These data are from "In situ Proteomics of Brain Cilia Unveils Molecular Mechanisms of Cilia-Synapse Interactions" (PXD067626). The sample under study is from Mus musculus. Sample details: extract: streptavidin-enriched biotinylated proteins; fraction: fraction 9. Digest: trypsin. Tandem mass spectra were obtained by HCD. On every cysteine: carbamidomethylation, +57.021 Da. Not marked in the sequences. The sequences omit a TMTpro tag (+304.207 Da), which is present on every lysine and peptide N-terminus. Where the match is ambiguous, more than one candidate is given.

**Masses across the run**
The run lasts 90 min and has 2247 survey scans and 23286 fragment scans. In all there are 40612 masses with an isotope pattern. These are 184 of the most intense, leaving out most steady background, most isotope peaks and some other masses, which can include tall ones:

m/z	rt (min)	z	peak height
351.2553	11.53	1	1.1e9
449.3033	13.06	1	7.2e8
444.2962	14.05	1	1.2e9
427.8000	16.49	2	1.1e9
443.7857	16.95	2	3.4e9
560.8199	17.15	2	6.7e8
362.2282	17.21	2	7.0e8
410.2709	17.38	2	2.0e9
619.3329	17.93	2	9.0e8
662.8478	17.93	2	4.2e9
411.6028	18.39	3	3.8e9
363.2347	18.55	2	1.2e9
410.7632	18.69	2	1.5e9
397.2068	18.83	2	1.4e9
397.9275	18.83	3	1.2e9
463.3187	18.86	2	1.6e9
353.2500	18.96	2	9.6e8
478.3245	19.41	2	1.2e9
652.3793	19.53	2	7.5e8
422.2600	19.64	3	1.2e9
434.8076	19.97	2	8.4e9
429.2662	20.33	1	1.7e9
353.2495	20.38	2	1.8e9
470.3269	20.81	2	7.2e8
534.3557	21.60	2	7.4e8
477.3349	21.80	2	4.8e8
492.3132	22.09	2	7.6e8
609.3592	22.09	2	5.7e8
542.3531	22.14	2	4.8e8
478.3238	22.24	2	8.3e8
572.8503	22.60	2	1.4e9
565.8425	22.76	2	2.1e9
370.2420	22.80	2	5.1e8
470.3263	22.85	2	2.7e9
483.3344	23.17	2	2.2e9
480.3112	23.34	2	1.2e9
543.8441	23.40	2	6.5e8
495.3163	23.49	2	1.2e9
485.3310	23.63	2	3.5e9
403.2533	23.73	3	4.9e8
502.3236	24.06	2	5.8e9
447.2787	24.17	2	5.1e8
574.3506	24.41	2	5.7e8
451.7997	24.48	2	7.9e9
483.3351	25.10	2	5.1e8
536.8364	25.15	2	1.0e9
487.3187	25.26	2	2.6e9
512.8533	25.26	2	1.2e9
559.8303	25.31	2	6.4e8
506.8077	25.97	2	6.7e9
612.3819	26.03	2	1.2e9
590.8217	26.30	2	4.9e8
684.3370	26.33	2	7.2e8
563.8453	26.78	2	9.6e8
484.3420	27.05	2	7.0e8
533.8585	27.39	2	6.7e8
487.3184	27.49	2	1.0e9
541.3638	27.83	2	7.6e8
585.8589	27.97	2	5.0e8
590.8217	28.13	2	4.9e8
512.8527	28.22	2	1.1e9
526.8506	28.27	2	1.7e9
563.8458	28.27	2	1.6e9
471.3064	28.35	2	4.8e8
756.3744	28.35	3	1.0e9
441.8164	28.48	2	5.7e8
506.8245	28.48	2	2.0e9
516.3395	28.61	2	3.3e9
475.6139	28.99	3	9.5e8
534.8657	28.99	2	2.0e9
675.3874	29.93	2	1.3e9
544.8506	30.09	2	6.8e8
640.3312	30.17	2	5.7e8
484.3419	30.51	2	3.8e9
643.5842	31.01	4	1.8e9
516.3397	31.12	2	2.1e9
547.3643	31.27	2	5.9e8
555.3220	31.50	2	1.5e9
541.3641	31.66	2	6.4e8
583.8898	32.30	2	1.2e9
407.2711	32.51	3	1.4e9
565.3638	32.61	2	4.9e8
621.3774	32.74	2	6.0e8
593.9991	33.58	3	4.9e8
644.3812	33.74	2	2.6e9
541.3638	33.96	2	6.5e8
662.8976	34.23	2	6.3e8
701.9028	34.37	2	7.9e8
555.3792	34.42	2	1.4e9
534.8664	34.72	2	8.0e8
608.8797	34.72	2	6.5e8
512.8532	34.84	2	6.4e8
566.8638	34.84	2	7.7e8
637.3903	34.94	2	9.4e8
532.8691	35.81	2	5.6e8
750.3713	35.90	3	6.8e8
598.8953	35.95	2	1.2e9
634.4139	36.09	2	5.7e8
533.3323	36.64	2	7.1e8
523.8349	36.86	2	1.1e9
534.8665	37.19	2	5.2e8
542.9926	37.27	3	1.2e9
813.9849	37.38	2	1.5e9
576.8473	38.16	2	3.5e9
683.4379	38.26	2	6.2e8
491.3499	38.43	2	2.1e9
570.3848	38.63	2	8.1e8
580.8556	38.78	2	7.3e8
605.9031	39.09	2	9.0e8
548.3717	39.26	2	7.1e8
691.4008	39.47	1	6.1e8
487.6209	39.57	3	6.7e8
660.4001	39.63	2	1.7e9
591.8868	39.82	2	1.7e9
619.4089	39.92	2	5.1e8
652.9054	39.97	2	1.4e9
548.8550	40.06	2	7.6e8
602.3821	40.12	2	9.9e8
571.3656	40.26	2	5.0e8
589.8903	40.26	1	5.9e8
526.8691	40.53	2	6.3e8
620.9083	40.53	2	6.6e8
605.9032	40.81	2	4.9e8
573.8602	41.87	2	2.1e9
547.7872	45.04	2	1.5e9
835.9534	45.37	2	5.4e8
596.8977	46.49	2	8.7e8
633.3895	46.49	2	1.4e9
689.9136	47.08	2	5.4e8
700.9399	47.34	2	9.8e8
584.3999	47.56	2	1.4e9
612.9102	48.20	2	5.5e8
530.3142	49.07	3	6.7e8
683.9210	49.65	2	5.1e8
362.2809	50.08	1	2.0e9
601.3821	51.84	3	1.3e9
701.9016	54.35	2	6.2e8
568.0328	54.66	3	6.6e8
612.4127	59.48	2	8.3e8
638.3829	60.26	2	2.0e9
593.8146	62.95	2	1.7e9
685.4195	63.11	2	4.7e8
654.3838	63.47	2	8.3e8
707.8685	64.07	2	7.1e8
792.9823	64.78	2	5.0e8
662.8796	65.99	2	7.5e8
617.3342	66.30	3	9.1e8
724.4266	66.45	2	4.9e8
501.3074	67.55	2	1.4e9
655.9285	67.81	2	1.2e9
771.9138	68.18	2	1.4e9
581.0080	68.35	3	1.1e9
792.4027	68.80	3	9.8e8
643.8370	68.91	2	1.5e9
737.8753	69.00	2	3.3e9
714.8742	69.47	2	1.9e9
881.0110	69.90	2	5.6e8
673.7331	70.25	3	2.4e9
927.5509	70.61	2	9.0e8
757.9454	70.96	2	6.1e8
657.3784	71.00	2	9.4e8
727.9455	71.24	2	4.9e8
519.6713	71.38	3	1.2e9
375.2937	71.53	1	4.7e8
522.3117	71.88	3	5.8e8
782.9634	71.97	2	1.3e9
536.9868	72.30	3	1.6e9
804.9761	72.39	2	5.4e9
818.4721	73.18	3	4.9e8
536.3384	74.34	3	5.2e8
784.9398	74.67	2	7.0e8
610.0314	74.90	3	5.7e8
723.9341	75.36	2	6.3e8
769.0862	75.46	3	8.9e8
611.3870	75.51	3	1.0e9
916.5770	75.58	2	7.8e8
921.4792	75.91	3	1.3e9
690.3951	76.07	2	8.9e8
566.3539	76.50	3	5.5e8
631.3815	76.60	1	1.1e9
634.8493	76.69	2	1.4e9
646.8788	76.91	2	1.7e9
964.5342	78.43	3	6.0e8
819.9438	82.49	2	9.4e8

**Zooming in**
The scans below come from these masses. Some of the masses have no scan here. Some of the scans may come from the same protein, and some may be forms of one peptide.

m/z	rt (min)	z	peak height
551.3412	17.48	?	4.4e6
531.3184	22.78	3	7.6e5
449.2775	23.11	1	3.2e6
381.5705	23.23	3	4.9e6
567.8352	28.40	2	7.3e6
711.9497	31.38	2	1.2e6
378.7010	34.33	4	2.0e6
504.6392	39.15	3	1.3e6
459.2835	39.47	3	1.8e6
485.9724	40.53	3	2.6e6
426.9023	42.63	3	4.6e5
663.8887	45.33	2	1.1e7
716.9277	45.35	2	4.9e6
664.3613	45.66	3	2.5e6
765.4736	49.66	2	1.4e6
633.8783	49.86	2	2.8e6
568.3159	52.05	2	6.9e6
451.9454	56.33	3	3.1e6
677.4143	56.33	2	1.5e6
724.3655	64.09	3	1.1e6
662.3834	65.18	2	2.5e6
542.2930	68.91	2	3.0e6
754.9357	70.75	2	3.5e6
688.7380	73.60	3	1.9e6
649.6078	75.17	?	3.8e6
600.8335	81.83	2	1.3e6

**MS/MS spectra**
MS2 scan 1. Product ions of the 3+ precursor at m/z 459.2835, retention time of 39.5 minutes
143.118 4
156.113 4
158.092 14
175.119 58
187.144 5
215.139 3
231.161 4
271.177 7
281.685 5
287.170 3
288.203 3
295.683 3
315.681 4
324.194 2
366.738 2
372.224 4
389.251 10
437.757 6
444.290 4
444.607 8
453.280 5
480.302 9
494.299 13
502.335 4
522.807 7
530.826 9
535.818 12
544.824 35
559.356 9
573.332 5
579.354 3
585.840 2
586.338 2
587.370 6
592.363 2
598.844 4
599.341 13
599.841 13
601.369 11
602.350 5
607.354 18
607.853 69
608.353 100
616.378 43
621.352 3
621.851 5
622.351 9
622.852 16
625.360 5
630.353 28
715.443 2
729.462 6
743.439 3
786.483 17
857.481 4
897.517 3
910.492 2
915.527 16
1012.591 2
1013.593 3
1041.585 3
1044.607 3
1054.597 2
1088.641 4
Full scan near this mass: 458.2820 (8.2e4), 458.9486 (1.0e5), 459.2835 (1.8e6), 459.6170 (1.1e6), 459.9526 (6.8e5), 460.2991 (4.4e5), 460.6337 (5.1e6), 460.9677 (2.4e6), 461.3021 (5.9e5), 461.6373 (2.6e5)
Best candidate: REGLGGLTLR
Certainty: 99%
Next best: n/a
Fragment assignments: 175.119: y1 +R; 288.203: y2 +L; 389.251: y3 +T; 502.335: y4 +L; 559.356: y5 +G; 616.378: y6 +G; 729.462: y7 +L; 786.483: y8 +G; 915.527: y9 +E; 231.161: b1 2+ +R; 295.683: b2 2+ +E; 324.194: b3 2+ +G; 437.757: b6 2+ +LGG; 494.299: b7 2+ +L; 1088.641: b8 +T; 544.824: b8 2+; 601.369: b9 2+ +L; 158.092: y1-NH3; 271.177: y2-NH3; 372.224: y3-NH3; 897.517: y9-H2O; 573.332: b2-NH3; 287.170: b2-NH3 2+; 630.353: b3-NH3; 315.681: b3-NH3 2+; 743.439: b4-NH3; 857.481: b6-NH3; 535.818: b8-H2O 2+; 592.363: b9-H2O 2+; 453.280: p-H2O 3+; 187.144: int(LT-CO); 215.139: int(LT)

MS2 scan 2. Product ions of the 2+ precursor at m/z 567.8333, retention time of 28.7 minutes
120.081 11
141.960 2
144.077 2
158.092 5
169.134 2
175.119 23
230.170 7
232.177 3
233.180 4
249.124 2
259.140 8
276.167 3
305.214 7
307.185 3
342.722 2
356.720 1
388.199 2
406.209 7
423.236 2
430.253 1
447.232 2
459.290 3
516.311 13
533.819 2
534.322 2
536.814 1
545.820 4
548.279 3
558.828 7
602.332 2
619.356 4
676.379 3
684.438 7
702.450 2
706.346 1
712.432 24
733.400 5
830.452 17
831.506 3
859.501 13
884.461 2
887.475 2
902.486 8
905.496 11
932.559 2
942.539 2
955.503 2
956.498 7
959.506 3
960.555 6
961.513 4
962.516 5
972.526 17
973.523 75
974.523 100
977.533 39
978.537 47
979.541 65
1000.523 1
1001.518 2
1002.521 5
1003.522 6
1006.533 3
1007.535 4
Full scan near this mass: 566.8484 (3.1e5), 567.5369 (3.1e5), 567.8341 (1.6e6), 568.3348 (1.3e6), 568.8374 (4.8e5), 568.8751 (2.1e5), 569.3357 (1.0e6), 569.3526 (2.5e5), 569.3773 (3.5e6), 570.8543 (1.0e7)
Best candidate: PGGPVFTR
Certainty: 99%
Next best: n/a
Fragment assignments: 175.119: y1 +R; 276.167: y2 +T; 423.236: y3 +F; 619.356: y5 +PV; 676.379: y6 +G; 733.400: y7 +G; 459.290: b2 +PG; 516.311: b3 +G; 712.432: b5 +PV; 859.501: b6 +F; 960.555: b7 +T; 158.092: y1-NH3; 259.140: y2-NH3; 406.209: y3-NH3; 602.332: y5-NH3; 942.539: b7-H2O; 684.438: a5; 831.506: a6; 932.559: a7; 558.828: p-H2O 2+; 120.081: Imm-F; 305.214: tag ion

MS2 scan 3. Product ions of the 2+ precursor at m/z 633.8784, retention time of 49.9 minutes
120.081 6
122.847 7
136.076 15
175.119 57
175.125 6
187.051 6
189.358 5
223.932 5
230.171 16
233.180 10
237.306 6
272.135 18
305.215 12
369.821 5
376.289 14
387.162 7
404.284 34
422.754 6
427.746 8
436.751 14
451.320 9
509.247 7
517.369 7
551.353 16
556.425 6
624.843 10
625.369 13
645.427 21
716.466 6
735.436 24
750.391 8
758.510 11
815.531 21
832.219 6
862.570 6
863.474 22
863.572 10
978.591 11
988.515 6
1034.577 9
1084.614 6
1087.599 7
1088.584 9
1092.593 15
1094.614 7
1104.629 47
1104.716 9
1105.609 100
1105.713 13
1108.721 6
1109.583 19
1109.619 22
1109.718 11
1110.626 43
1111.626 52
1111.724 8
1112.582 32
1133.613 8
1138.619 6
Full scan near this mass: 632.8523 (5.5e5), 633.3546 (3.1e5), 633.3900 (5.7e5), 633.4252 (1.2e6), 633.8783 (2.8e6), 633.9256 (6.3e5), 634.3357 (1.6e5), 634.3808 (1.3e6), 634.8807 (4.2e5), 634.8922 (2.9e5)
Best candidate: VLQLGYNR
Certainty: 99%
Next best: n/a
Fragment assignments: 175.119: y1 +R; 509.247: y4 +GYN; 750.391: y6 +QL; 863.474: y7 +L; 404.284: b1 +V; 517.369: b2 +L; 645.427: b3 +Q; 758.510: b4 +L; 815.531: b5 +G; 978.591: b6 +Y; 272.135: y2-NH3; 376.289: a1; 625.369: p-NH3 2+; 136.076: Imm-Y; 305.215: tag ion

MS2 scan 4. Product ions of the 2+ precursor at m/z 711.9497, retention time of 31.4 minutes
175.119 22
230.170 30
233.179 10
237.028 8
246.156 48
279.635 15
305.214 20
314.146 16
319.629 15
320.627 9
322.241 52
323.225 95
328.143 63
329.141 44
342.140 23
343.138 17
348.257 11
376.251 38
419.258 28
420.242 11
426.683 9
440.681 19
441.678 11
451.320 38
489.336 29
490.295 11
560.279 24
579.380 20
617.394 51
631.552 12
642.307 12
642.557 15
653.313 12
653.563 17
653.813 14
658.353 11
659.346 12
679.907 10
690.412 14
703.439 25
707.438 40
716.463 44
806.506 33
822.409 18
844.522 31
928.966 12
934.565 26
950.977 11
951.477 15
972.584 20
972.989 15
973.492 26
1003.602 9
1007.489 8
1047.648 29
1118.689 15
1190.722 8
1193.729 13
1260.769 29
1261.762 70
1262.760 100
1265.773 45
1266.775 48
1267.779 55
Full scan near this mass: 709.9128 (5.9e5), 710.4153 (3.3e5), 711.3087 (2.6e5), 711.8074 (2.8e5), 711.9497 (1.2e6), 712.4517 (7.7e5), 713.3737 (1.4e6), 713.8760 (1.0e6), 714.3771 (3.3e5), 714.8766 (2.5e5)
Best candidate: ALQVQQK
Certainty: 60%
Next best: ALVQQQK (10%)
The peaks leave doubt about the order of one residue pair.
Fragment assignments (top candidate): 451.320: y1 +K; 579.380: y2 +Q; 707.438: y3 +Q; 806.506: y4 +V; 934.565: y5 +Q; 1047.648: y6 +L; 376.251: b1 +A; 489.336: b2 +L; 617.394: b3 +Q; 716.463: b4 +V; 844.522: b5 +Q; 972.584: b6 +Q; 690.412: y3-NH3; 348.257: a1; 703.439: p-NH3 2+; 305.214: tag ion

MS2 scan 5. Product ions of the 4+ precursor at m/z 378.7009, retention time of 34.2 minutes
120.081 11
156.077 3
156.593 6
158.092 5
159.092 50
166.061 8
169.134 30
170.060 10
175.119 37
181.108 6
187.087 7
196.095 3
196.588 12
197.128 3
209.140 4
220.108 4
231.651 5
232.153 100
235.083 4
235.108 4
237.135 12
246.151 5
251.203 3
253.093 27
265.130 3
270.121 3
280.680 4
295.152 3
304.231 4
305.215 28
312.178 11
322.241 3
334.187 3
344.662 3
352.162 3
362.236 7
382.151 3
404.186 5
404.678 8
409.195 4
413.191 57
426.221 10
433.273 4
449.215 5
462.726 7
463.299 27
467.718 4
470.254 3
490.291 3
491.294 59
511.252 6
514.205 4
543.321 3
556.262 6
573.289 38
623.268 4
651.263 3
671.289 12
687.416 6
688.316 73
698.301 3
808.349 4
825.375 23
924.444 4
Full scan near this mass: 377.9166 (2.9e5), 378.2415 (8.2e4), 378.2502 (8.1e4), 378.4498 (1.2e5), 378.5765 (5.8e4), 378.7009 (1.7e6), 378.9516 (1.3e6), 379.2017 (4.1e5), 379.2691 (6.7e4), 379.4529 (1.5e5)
Best candidate: WPVHDFNHR
Certainty: 99%
Next best: n/a
Fragment assignments: 175.119: y1 +R; 312.178: y2 +H; 156.593: y2 2+; 426.221: y3 +N; 573.289: y4 +F; 688.316: y5 +D; 344.662: y5 2+; 825.375: y6 +H; 413.191: y6 2+; 924.444: y7 +V; 462.726: y7 2+; 511.252: y8 2+ +P; 491.294: b1 +W; 687.416: b3 +PV; 470.254: b5 2+ +HD; 158.092: y1-NH3; 295.152: y2-NH3; 409.195: y3-NH3; 556.262: y4-NH3; 671.289: y5-NH3; 808.349: y6-NH3; 404.186: y6-H2O 2+; 404.678: y6-NH3 2+; 463.299: a1; 169.134: int(PV-CO); 197.128: int(PV); 209.140: int(VH-CO); 237.135: int(VH); 253.093: int(HD); 334.187: int(PVH); 352.162: int(VHD); 449.215: int(PVHD); 514.205: int(HDFN); 120.081: Imm-F; 159.092: Imm-W; 305.215: tag ion

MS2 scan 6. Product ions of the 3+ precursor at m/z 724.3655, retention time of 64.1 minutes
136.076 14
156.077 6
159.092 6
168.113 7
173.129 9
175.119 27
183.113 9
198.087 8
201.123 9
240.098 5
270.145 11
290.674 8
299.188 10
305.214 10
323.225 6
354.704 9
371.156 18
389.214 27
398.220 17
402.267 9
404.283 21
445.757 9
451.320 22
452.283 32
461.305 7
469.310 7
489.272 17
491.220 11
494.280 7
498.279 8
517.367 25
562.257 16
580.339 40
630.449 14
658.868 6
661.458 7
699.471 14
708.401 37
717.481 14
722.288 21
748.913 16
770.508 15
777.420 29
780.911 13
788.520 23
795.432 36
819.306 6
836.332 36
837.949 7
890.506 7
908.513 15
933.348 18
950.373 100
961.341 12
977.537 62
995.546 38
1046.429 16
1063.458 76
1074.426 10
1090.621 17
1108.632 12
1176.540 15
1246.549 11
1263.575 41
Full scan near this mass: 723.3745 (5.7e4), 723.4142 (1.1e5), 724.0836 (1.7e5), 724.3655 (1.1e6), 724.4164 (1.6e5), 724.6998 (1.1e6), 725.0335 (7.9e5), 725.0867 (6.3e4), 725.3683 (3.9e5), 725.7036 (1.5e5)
Best candidate: FQQSLSIINNCANSDR
Certainty: 99%
Next best: n/a
Fragment assignments: 175.119: y1 +R; 491.220: y4 +NSD; 562.257: y5 +A; 722.288: y6 +C; 836.332: y7 +N; 950.373: y8 +N; 1063.458: y9 +I; 1176.540: y10 +I; 1263.575: y11 +S; 452.283: b1 +F; 580.339: b2 +Q; 708.401: b3 +Q; 795.432: b4 +S; 908.513: b5 +L; 995.546: b6 +S; 1108.632: b7 +I; 819.306: y7-NH3; 933.348: y8-NH3; 1046.429: y9-NH3; 1246.549: y11-NH3; 777.420: b4-H2O; 890.506: b5-H2O; 977.537: b6-H2O; 1090.621: b7-H2O; 173.129: int(SL-CO); 183.113: int(SL-H2O); 201.123: int(SL); 305.214: tag ion

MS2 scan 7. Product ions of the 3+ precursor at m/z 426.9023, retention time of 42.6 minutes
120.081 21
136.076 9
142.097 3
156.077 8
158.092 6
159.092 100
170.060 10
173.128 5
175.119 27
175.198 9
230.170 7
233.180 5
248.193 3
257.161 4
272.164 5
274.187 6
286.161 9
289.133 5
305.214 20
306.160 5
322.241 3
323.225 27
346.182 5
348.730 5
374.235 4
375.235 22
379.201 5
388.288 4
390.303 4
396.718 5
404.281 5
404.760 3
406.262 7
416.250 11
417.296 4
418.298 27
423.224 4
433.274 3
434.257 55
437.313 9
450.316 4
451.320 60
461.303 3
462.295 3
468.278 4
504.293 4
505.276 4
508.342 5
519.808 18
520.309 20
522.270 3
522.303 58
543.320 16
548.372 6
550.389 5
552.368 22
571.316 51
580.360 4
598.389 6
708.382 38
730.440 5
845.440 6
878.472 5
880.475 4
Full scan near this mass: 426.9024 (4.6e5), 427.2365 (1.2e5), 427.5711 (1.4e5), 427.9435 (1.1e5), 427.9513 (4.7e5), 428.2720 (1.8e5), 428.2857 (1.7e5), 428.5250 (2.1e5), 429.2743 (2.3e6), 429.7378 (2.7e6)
Best candidate: EHWFTVR
Certainty: 99%
Next best: n/a
Fragment assignments: 175.119: y1 +R; 274.187: y2 +V; 375.235: y3 +T; 522.303: y4 +F; 708.382: y5 +W; 845.440: y6 +H; 423.224: y6 2+; 434.257: b1 +E; 571.316: b2 +H; 286.161: b2 2+; 379.201: b3 2+ +W; 158.092: y1-NH3; 257.161: y2-NH3; 504.293: y4-H2O; 505.276: y4-NH3; 346.182: y5-NH3 2+; 406.262: a1; 543.320: a2; 120.081: Imm-F; 159.092: Imm-W; 305.214: tag ion

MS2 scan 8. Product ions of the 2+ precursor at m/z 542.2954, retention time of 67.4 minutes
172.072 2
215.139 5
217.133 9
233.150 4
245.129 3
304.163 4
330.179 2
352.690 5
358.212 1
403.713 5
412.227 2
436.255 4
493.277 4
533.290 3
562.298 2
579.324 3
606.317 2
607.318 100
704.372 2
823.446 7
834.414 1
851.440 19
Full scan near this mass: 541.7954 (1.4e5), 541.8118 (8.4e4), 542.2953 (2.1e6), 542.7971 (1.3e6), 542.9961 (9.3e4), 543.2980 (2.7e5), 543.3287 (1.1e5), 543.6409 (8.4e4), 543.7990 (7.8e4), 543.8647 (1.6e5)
Best candidate: MGNPFLT
Certainty: 98%
Next best: n/a
Fragment assignments: 233.150: y2 +LT; 436.255: b1 +M; 493.277: b2 +G; 607.318: b3 +N; 704.372: b4 +P; 851.440: b5 +F; 215.139: y2-H2O; 834.414: b5-NH3; 579.324: a3; 823.446: a5; 533.290: p-H2O 2+; 172.072: int(GN); 217.133: int(PF-CO); 245.129: int(PF); 358.212: int(PFL)

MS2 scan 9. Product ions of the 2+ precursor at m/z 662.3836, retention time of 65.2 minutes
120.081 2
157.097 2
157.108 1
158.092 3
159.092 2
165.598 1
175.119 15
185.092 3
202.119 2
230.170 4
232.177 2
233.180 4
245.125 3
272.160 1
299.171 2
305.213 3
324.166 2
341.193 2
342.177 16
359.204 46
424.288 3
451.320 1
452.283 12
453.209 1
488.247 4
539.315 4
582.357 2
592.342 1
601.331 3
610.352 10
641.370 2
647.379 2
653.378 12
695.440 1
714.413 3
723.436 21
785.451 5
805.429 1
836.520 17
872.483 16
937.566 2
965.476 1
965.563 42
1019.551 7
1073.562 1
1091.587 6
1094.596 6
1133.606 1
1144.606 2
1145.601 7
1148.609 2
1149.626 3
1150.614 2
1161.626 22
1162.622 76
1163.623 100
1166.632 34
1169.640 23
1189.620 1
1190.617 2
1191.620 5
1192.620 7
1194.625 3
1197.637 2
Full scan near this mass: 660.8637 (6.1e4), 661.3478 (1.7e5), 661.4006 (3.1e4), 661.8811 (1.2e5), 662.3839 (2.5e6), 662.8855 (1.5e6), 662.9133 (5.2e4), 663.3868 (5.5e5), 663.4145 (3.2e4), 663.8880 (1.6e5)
Best candidate: FSALLEPSR
Certainty: 99%
Next best: n/a
Fragment assignments: 175.119: y1 +R; 359.204: y3 +PS; 488.247: y4 +E; 601.331: y5 +L; 714.413: y6 +L; 785.451: y7 +A; 872.483: y8 +S; 452.283: b1 +F; 539.315: b2 +S; 610.352: b3 +A; 723.436: b4 +L; 836.520: b5 +L; 965.563: b6 +E; 157.108: y1-H2O; 158.092: y1-NH3; 245.125: y2-NH3; 341.193: y3-H2O; 342.177: y3-NH3; 592.342: b3-H2O; 424.288: a1; 582.357: a3; 695.440: a4; 937.566: a6; 653.378: p-H2O 2+; 157.097: int(PS-CO); 185.092: int(PS); 272.160: int(SAL); 120.081: Imm-F; 305.213: tag ion

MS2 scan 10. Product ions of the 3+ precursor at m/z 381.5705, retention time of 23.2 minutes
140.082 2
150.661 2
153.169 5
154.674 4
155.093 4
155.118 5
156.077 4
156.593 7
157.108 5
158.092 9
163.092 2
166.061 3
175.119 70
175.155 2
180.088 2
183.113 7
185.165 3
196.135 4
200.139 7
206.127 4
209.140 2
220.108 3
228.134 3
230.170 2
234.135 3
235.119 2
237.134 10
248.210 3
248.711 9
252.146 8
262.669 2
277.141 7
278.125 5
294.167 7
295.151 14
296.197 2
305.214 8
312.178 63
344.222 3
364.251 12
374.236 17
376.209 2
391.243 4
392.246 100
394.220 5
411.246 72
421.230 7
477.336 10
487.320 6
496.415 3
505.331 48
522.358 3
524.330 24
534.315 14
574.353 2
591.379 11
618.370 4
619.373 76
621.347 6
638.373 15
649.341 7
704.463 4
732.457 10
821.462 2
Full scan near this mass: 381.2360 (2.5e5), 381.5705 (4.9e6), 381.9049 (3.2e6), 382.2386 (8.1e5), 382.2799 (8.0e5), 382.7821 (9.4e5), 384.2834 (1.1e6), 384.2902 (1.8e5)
Best candidate: SLNIVHR
Certainty: 99%
Next best: n/a
Fragment assignments: 175.119: y1 +R; 312.178: y2 +H; 156.593: y2 2+; 411.246: y3 +V; 206.127: y3 2+; 524.330: y4 +I; 262.669: y4 2+; 638.373: y5 +N; 392.246: b1 +S; 505.331: b2 +L; 619.373: b3 +N; 732.457: b4 +I; 157.108: y1-H2O; 158.092: y1-NH3; 294.167: y2-H2O; 295.151: y2-NH3; 394.220: y3-NH3; 621.347: y5-NH3; 487.320: b2-H2O; 364.251: a1; 477.336: a2; 591.379: a3; 704.463: a4; 200.139: int(LN-CO); 209.140: int(VH-CO); 228.134: int(LN); 237.134: int(VH); 305.214: tag ion

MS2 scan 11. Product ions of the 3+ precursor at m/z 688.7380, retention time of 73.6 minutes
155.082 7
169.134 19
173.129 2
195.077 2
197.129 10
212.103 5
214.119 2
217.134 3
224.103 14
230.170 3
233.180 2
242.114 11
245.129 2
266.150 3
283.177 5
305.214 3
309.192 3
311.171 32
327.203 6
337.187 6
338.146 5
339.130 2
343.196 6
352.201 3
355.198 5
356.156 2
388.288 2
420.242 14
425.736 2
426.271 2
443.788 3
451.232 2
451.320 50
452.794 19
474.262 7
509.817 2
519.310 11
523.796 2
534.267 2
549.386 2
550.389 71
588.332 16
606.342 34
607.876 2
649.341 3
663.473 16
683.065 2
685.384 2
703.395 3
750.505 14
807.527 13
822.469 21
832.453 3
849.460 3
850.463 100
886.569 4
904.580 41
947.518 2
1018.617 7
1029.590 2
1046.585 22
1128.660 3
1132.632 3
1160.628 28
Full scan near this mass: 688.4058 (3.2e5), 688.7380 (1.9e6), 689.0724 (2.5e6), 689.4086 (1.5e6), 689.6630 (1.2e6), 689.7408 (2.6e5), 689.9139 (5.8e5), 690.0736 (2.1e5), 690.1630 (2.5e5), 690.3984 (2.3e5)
Best candidate: DVSPFPVNPGSIVK
Certainty: 99%
Next best: n/a
Fragment assignments: 451.320: y1 +K; 550.389: y2 +V; 663.473: y3 +I; 750.505: y4 +S; 807.527: y5 +G; 904.580: y6 +P; 452.794: y6 2+; 1018.617: y7 +N; 509.817: y7 2+; 607.876: y9 2+ +PV; 420.242: b1 +D; 519.310: b2 +V; 606.342: b3 +S; 703.395: b4 +P; 850.463: b5 +F; 947.518: b6 +P; 1046.585: b7 +V; 1160.628: b8 +N; 886.569: y6-H2O; 443.788: y6-H2O 2+; 588.332: b3-H2O; 685.384: b4-H2O; 832.453: b5-H2O; 822.469: a5; 1132.632: a8; 683.065: p-NH3 3+; 155.082: int(PG); 169.134: int(PV-CO); 197.129: int(PV); 212.103: int(NP); 214.119: int(VN); 217.134: int(PF-CO); 224.103: int(PGS-H2O); 242.114: int(PGS); 245.129: int(PF); 311.171: int(PVN); 355.198: int(PGSI); 356.156: int(NPGS); 305.214: tag ion

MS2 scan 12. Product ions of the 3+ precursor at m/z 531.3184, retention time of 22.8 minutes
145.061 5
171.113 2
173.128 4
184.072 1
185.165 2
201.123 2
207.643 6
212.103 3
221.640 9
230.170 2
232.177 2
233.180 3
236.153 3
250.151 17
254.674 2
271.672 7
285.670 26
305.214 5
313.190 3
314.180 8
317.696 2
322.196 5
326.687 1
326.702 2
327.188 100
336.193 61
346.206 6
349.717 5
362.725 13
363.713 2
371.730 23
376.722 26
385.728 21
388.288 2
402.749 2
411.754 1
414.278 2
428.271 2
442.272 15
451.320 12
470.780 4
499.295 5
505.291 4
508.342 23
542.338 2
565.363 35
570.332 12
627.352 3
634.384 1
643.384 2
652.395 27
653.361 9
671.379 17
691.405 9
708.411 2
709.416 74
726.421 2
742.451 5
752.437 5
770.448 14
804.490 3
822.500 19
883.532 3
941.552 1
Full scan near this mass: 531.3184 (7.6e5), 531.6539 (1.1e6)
Best candidate: HGATVLGSGGK
Certainty: 99%
Next best: n/a
Fragment assignments: 451.320: y1 +K; 508.342: y2 +G; 254.674: y2 2+; 565.363: y3 +G; 652.395: y4 +S; 326.702: y4 2+; 709.416: y5 +G; 822.500: y6 +L; 411.754: y6 2+; 442.272: b1 +H; 221.640: b1 2+; 499.295: b2 +G; 250.151: b2 2+; 570.332: b3 +A; 285.670: b3 2+; 671.379: b4 +T; 336.193: b4 2+; 770.448: b5 +V; 385.728: b5 2+; 883.532: b6 +L; 470.780: b7 2+ +G; 634.384: y4-H2O; 317.696: y4-H2O 2+; 691.405: y5-H2O; 346.206: y5-H2O 2+; 804.490: y6-H2O; 402.749: y6-H2O 2+; 327.188: b4-H2O 2+; 752.437: b5-H2O; 376.722: b5-H2O 2+; 505.291: b8-H2O 2+; 414.278: a1; 542.338: a3; 643.384: a4; 742.451: a5; 145.061: int(GS); 171.113: int(LG); 173.128: int(TV-CO); 201.123: int(TV); 305.214: tag ion

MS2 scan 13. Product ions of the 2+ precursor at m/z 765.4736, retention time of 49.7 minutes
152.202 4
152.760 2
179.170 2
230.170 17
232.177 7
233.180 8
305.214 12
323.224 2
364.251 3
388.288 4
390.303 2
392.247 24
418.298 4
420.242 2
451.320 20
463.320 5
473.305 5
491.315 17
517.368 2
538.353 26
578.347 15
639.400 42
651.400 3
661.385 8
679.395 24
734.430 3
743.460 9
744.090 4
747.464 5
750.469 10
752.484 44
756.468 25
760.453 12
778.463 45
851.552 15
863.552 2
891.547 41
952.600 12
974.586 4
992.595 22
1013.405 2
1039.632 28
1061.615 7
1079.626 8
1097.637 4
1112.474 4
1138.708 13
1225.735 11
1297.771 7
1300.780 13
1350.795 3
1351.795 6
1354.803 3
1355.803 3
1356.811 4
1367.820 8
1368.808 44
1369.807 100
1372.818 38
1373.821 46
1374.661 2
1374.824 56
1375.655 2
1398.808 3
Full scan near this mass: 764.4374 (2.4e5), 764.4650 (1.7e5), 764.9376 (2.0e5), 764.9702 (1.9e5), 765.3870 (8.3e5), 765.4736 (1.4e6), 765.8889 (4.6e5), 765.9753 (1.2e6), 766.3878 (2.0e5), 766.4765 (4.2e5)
Best candidate: SVSTVLTSK
Certainty: 99%
Next best: n/a
Fragment assignments: 451.320: y1 +K; 538.353: y2 +S; 639.400: y3 +T; 752.484: y4 +L; 851.552: y5 +V; 952.600: y6 +T; 1039.632: y7 +S; 1138.708: y8 +V; 392.247: b1 +S; 491.315: b2 +V; 578.347: b3 +S; 679.395: b4 +T; 778.463: b5 +V; 891.547: b6 +L; 992.595: b7 +T; 1079.626: b8 +S; 473.305: b2-H2O; 661.385: b4-H2O; 760.453: b5-H2O; 974.586: b7-H2O; 1061.615: b8-H2O; 364.251: a1; 463.320: a2; 651.400: a4; 750.469: a5; 863.552: a6; 756.468: p-H2O 2+; 305.214: tag ion

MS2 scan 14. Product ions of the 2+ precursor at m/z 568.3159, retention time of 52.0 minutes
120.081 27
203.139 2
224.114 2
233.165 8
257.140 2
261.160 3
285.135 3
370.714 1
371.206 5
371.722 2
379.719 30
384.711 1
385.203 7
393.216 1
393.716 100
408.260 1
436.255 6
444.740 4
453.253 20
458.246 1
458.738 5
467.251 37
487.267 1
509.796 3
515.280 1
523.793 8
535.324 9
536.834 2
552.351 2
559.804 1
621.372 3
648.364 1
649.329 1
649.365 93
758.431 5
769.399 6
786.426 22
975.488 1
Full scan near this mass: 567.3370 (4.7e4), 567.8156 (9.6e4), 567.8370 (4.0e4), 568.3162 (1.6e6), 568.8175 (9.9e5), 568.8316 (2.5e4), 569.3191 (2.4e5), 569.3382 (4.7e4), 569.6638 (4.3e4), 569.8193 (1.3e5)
Best candidate: MVNHFIA
Certainty: 98%
Next best: n/a
Fragment assignments: 203.139: y2 +IA; 487.267: y4 +HF; 436.255: b1 +M; 535.324: b2 +V; 649.365: b3 +N; 786.426: b4 +H; 393.716: b4 2+; 467.251: b5 2+ +F; 523.793: b6 2+ +I; 769.399: b4-NH3; 384.711: b4-H2O 2+; 385.203: b4-NH3 2+; 458.246: b5-H2O 2+; 458.738: b5-NH3 2+; 515.280: b6-NH3 2+; 408.260: a1; 621.372: a3; 758.431: a4; 559.804: p-NH3 2+; 233.165: int(FI-CO); 257.140: int(HF-CO); 261.160: int(FI); 285.135: int(HF); 120.081: Imm-F

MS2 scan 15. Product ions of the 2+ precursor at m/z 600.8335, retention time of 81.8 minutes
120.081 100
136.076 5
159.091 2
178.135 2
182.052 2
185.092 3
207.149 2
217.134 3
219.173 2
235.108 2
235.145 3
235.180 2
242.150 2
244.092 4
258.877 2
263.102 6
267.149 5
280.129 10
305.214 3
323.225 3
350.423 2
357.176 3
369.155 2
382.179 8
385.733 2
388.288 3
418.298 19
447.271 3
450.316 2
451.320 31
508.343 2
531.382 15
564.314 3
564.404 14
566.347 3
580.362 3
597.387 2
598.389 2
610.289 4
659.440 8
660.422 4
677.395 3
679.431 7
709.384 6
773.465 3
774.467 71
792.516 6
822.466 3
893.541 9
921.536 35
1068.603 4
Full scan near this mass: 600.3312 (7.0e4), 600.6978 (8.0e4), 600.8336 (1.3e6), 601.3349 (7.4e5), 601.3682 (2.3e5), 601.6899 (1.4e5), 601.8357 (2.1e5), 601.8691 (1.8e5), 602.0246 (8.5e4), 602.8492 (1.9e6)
Best candidate: LLQDFFN
Certainty: 98%
Next best: n/a
Fragment assignments: 280.129: y2 +FN; 418.298: b1 +L; 531.382: b2 +L; 659.440: b3 +Q; 774.467: b4 +D; 921.536: b5 +F; 1068.603: b6 +F; 263.102: y2-NH3; 893.541: a5; 242.150: int(LQ); 244.092: int(QD); 357.176: int(LQD); 120.081: Imm-F; 305.214: tag ion

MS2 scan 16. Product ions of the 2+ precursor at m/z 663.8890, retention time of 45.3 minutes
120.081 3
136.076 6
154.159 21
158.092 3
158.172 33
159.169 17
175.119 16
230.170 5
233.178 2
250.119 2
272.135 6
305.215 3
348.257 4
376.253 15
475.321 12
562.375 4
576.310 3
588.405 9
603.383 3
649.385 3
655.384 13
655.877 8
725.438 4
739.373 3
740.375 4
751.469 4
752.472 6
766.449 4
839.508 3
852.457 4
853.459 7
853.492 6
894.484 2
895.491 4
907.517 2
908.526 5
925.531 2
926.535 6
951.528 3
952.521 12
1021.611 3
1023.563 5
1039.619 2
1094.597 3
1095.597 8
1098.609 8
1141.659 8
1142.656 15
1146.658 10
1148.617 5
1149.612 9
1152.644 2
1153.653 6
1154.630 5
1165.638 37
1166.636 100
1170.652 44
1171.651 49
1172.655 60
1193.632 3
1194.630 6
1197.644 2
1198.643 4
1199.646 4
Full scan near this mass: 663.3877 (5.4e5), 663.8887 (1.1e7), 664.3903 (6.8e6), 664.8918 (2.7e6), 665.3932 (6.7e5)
Best candidate: AVLYSSLNR
Certainty: 99%
Next best: n/a
Fragment assignments: 175.119: y1 +R; 576.310: y5; 739.373: y6 +Y; 852.457: y7 +L; 951.528: y8 +V; 376.253: b1 +A; 475.321: b2 +V; 588.405: b3 +L; 751.469: b4 +Y; 925.531: b6 +SS; 158.092: y1-NH3; 272.135: y2-NH3; 907.517: b6-H2O; 348.257: a1; 136.076: Imm-Y; 305.215: tag ion

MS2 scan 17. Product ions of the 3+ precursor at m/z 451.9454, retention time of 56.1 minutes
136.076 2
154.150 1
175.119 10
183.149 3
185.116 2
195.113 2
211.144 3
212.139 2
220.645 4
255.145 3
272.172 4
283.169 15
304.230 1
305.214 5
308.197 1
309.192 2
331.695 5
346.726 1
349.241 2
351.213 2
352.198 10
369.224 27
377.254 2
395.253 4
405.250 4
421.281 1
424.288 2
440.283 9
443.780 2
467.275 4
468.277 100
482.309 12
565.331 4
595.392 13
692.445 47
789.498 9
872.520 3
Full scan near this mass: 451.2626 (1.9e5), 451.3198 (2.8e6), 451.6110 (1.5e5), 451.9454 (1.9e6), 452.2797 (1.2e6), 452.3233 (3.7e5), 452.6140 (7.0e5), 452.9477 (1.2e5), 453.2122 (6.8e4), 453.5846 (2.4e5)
Best candidate: YPPPLIPPR
Certainty: 99%
Next best: n/a
Fragment assignments: 175.119: y1 +R; 272.172: y2 +P; 369.224: y3 +P; 185.116: y3 2+; 482.309: y4 +I; 595.392: y5 +L; 692.445: y6 +P; 346.726: y6 2+; 789.498: y7 +P; 395.253: y7 2+; 443.780: y8 2+ +P; 468.277: b1 +Y; 565.331: b2 +P; 872.520: b5 +PPL; 255.145: y2-NH3; 351.213: y3-H2O; 352.198: y3-NH3; 440.283: a1; 183.149: int(PL-CO); 195.113: int(PP); 211.144: int(PL); 308.197: int(PPL); 405.250: int(PPPL); 421.281: int(PPLI); 136.076: Imm-Y; 305.214: tag ion

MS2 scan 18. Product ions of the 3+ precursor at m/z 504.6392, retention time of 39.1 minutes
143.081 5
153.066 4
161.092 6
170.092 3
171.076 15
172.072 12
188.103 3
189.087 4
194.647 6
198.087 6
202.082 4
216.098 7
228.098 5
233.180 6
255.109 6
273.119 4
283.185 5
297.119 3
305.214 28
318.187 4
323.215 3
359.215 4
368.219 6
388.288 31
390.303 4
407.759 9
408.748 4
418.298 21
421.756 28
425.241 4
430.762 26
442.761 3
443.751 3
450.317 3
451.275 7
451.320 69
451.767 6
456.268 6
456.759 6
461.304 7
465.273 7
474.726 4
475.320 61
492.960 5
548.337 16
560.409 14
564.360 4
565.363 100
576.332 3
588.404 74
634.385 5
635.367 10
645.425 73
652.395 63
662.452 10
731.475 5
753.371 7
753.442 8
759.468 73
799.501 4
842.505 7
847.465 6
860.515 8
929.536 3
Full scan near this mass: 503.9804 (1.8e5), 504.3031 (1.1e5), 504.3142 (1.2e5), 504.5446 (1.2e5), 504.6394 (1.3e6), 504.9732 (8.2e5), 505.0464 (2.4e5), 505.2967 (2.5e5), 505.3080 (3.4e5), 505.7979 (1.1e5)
Best candidate: LGLGNTSNK
Certainty: 99%
Next best: n/a
Fragment assignments: 451.320: y1 +K; 565.363: y2 +N; 283.185: y2 2+; 652.395: y3 +S; 753.442: y4 +T; 418.298: b1 +L; 475.320: b2 +G; 588.404: b3 +L; 645.425: b4 +G; 759.468: b5 +N; 860.515: b6 +T; 548.337: y2-NH3; 634.385: y3-H2O; 635.367: y3-NH3; 318.187: y3-NH3 2+; 368.219: y4-H2O 2+; 425.241: y5-H2O 2+; 842.505: b6-H2O; 929.536: b7-H2O; 390.303: a1; 560.409: a3; 731.475: a5; 161.092: int(TS-CO); 171.076: int(TS-H2O); 172.072: int(GN); 188.103: int(NT-CO); 189.087: int(TS); 198.087: int(NT-H2O); 202.082: int(SN); 216.098: int(NT); 255.109: int(GNT-H2O); 273.119: int(GNT); 305.214: tag ion

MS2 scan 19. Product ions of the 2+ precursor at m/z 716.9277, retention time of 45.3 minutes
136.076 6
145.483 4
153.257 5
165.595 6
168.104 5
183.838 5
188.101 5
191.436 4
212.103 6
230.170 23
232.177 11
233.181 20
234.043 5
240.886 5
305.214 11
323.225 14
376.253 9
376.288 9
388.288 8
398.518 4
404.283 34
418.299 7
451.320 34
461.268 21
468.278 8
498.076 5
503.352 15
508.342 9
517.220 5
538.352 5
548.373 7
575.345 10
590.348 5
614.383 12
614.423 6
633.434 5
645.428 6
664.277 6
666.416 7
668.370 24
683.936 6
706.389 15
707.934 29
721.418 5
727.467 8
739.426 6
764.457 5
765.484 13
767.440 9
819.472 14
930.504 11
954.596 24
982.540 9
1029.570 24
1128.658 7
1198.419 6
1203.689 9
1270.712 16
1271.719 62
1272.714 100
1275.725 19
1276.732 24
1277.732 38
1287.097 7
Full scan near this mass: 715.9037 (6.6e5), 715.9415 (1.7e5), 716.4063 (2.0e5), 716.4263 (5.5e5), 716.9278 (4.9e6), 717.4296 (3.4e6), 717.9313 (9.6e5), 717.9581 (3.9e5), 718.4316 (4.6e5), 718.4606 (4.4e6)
Best candidate: AQAMIYK
Certainty: 45%
Next best: n/a
Fragment assignments: 451.320: y1 +K; 614.383: y2 +Y; 727.467: y3 +I; 376.253: b1 +A; 575.345: b3 +QA; 706.389: b4 +M; 819.472: b5 +I; 982.540: b6 +Y; 136.076: Imm-Y; 305.214: tag ion

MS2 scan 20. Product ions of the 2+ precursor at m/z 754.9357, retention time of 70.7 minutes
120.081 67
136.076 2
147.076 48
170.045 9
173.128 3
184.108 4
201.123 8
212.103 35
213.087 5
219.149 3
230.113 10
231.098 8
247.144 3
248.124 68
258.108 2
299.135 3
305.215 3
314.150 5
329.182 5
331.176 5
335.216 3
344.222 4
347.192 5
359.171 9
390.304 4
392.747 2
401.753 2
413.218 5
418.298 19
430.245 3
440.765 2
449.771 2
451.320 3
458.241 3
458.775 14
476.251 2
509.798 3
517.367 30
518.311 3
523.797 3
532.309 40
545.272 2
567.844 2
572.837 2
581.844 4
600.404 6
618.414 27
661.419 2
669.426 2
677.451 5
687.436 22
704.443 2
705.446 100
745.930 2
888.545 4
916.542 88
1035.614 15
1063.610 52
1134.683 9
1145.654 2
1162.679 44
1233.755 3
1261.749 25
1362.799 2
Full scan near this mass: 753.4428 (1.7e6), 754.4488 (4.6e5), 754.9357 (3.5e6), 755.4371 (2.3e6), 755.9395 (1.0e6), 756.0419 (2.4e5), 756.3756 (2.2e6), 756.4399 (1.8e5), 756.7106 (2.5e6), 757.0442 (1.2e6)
Best candidate: LVTSPNFVVTQ
Certainty: 99%
Next best: n/a
Fragment assignments: 147.076: y1 +Q; 248.124: y2 +T; 347.192: y3 +V; 418.298: b1 +L; 517.367: b2 +V; 618.414: b3 +T; 705.446: b4 +S; 916.542: b6 +PN; 1063.610: b7 +F; 1162.679: b8 +V; 1261.749: b9 +V; 1362.799: b10 +T; 230.113: y2-H2O; 231.098: y2-NH3; 329.182: y3-H2O; 600.404: b3-H2O; 687.436: b4-H2O; 1145.654: b8-NH3; 390.304: a1; 677.451: a4; 888.545: a6; 1035.614: a7; 1134.683: a8; 1233.755: a9; 745.930: p-H2O 2+; 173.128: int(VT-CO); 184.108: int(PN-CO); 201.123: int(VT); 212.103: int(PN); 219.149: int(FV-CO); 247.144: int(FV); 299.135: int(SPN); 359.171: int(PNF); 458.241: int(PNFV); 120.081: Imm-F; 305.215: tag ion

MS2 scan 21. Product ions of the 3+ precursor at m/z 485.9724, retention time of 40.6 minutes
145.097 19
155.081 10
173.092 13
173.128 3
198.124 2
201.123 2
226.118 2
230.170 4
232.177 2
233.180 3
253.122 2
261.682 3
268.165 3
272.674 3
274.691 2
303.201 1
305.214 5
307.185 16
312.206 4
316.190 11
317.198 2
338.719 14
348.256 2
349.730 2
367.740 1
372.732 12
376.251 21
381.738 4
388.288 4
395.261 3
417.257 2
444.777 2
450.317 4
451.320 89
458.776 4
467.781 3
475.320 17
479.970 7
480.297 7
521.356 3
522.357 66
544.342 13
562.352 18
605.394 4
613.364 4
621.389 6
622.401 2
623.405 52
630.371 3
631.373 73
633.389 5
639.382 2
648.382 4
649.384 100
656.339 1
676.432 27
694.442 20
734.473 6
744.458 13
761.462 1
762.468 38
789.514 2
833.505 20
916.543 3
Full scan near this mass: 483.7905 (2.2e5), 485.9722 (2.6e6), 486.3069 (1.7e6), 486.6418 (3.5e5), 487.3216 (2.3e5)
Best candidate: AVSSLATAK
Certainty: 99%
Next best: n/a
Fragment assignments: 451.320: y1 +K; 522.357: y2 +A; 261.682: y2 2+; 623.405: y3 +T; 312.206: y3 2+; 694.442: y4 +A; 376.251: b1 +A; 475.320: b2 +V; 562.352: b3 +S; 649.384: b4 +S; 762.468: b5 +L; 833.505: b6 +A; 605.394: y3-H2O; 303.201: y3-H2O 2+; 676.432: y4-H2O; 338.719: y4-H2O 2+; 789.514: y5-H2O; 395.261: y5-H2O 2+; 544.342: b3-H2O; 631.373: b4-H2O; 744.458: b5-H2O; 916.543: b7-H2O; 348.256: a1; 621.389: a4; 734.473: a5; 479.970: p-H2O 3+; 480.297: p-NH3 3+; 145.097: int(AT-CO); 155.081: int(AT-H2O); 173.092: int(AT); 173.128: int(SL-CO); 201.123: int(SL); 305.214: tag ion

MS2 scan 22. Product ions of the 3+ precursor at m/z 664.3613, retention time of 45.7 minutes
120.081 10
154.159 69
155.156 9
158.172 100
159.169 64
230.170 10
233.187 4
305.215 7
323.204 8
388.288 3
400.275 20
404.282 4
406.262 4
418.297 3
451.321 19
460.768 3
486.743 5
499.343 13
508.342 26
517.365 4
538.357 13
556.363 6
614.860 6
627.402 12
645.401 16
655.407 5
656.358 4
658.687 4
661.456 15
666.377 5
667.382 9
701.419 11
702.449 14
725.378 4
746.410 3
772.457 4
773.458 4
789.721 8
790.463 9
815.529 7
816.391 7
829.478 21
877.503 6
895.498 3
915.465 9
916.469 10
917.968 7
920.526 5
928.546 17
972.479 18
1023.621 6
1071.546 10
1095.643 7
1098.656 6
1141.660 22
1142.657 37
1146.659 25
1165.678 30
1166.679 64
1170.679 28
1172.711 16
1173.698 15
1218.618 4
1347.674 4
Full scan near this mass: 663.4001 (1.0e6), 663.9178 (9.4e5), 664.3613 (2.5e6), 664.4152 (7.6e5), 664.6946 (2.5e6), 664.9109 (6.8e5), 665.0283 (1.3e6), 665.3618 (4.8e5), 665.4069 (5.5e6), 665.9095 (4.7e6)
Best candidate: TYSCVGVFQHGK
Certainty: 99%
Next best: n/a
Fragment assignments: 451.321: y1 +K; 508.342: y2 +G; 645.401: y3 +H; 323.204: y3 2+; 773.458: y4 +Q; 920.526: y5 +F; 460.768: y5 2+; 406.262: b1 +T; 656.358: b3 +YS; 816.391: b4 +C; 915.465: b5 +V; 972.479: b6 +G; 1071.546: b7 +V; 1218.618: b8 +F; 658.687: p-NH3 3+; 120.081: Imm-F; 305.215: tag ion; 916.469: b5 M+1

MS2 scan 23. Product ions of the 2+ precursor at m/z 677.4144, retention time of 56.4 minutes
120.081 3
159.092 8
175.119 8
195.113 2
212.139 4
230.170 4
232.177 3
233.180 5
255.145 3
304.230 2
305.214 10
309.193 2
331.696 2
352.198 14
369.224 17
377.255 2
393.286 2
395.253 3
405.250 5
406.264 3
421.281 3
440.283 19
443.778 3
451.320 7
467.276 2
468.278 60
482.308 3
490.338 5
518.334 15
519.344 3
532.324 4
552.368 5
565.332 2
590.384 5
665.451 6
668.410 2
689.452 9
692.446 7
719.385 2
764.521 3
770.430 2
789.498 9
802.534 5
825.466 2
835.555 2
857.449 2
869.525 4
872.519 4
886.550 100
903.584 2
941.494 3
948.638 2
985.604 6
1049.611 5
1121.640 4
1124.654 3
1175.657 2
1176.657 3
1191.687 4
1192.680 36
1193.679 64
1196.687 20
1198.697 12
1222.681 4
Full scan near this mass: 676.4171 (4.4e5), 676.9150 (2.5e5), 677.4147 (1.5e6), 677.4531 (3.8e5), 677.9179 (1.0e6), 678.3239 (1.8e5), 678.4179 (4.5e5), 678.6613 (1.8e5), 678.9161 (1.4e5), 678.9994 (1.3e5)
The same neutral mass as scan 17, in a different charge state and at about the same time. The peaks in common include that scan's b5, y1, y3, y4, y6, y7, y7 2+ and y8 2+.
Best candidate: YPPPLIPPR
Certainty: 99%
Next best: n/a
Fragment assignments: 175.119: y1 +R; 369.224: y3 +PP; 482.308: y4 +I; 692.446: y6 +PL; 789.498: y7 +P; 395.253: y7 2+; 886.550: y8 +P; 443.778: y8 2+; 468.278: b1 +Y; 565.332: b2 +P; 872.519: b5 +PPL; 985.604: b6 +I; 255.145: y2-NH3; 352.198: y3-NH3; 869.525: y8-NH3; 440.283: a1; 668.410: p-H2O 2+; 195.113: int(PP); 405.250: int(PPPL); 421.281: int(PPLI); 518.334: int(PPPLI); 305.214: tag ion

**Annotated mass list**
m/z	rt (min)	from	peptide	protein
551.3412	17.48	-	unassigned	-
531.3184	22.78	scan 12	HGATVLGSGGK	Herc1
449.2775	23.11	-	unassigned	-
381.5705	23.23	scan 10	SLNIVHR	Dclk1 (or a close relative)
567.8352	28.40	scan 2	PGGPVFTR	Dock9
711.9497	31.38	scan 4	ALQVQQK (uncertain)	-
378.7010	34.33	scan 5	WPVHDFNHR	Herc1
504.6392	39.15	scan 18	LGLGNTSNK	Herc1
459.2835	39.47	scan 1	REGLGGLTLR	Mast1
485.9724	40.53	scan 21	AVSSLATAK	Dclk1
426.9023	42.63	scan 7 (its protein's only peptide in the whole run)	EHWFTVR	Atxn3 (rests on one peptide)
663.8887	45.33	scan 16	AVLYSSLNR	Elfn2
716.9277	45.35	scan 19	AQAMIYK (only a guess)	Herc1, if the peptide is right
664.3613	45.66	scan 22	TYSCVGVFQHGK	Hspa8 (or a close relative)
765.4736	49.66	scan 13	SVSTVLTSK	Hba (or a close relative)
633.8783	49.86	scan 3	VLQLGYNR	Elfn2 (or a close relative)
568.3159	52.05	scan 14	MVNHFIA	Hspa8
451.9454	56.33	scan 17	YPPPLIPPR	Grk2 (or a close relative)
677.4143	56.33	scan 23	YPPPLIPPR	Grk2 (or a close relative)
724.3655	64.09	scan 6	FQQSLSIINNCANSDR	Dock9
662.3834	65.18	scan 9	FSALLEPSR	Mast1
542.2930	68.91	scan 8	MGNPFLT	Grk2
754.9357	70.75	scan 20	LVTSPNFVVTQ	Herc1
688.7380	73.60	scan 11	DVSPFPVNPGSIVK	Dock9
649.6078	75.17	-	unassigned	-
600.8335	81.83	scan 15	LLQDFFN	Hspa8 (or a close relative)

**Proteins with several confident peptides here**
- Scans 1 and 9: 2 peptides of Microtubule-associated serine/threonine-protein kinase 1 (Mast1, Q9R1L5). These scans cover residues 755-764 and 800-808 of its 1570 residues.
- Scans 2, 6 and 11: 3 peptides of Dedicator of cytokinesis protein 9 (Dock9, Q8BIK4). These scans cover residues 697-704, 1193-1206 and 1552-1567 of its 2055 residues.
- Scans 3 and 16: 2 peptides of Protein phosphatase 1 regulatory subunit 29 (Elfn2, Q68FM6). These scans cover residues 69-77 and 107-114 of its 823 residues. 1 of the peptides could also come from a close relative.
- Scans 5, 12, 18 and 20: 4 peptides of HECT-type E3 ubiquitin transferase (Herc1, E9PZP8). These scans cover residues 2093-2101, 2812-2822, 3324-3334 and 4164-4172 of its 4859 residues. Scan 19 may belong here too.
- Scans 8, 17 and 23: 2 peptides of Beta-adrenergic receptor kinase 1 (Grk2, Q99MK8). These scans cover residues 466-474 and 568-574 of its 689 residues. 1 of the peptides could also come from a close relative.
- Scans 10 and 21: 2 peptides of Serine/threonine-protein kinase DCLK1 (Dclk1, Q9JLM8). These scans cover residues 162-170 and 520-526 of its 756 residues. 1 of the peptides could also come from a close relative.
- Scans 14, 15 and 22: 3 peptides of Heat shock cognate 71 kDa protein (Hspa8, P63017). These scans cover residues 14-25, 237-243 and 349-355 of its 646 residues. 2 of the peptides could also come from a close relative.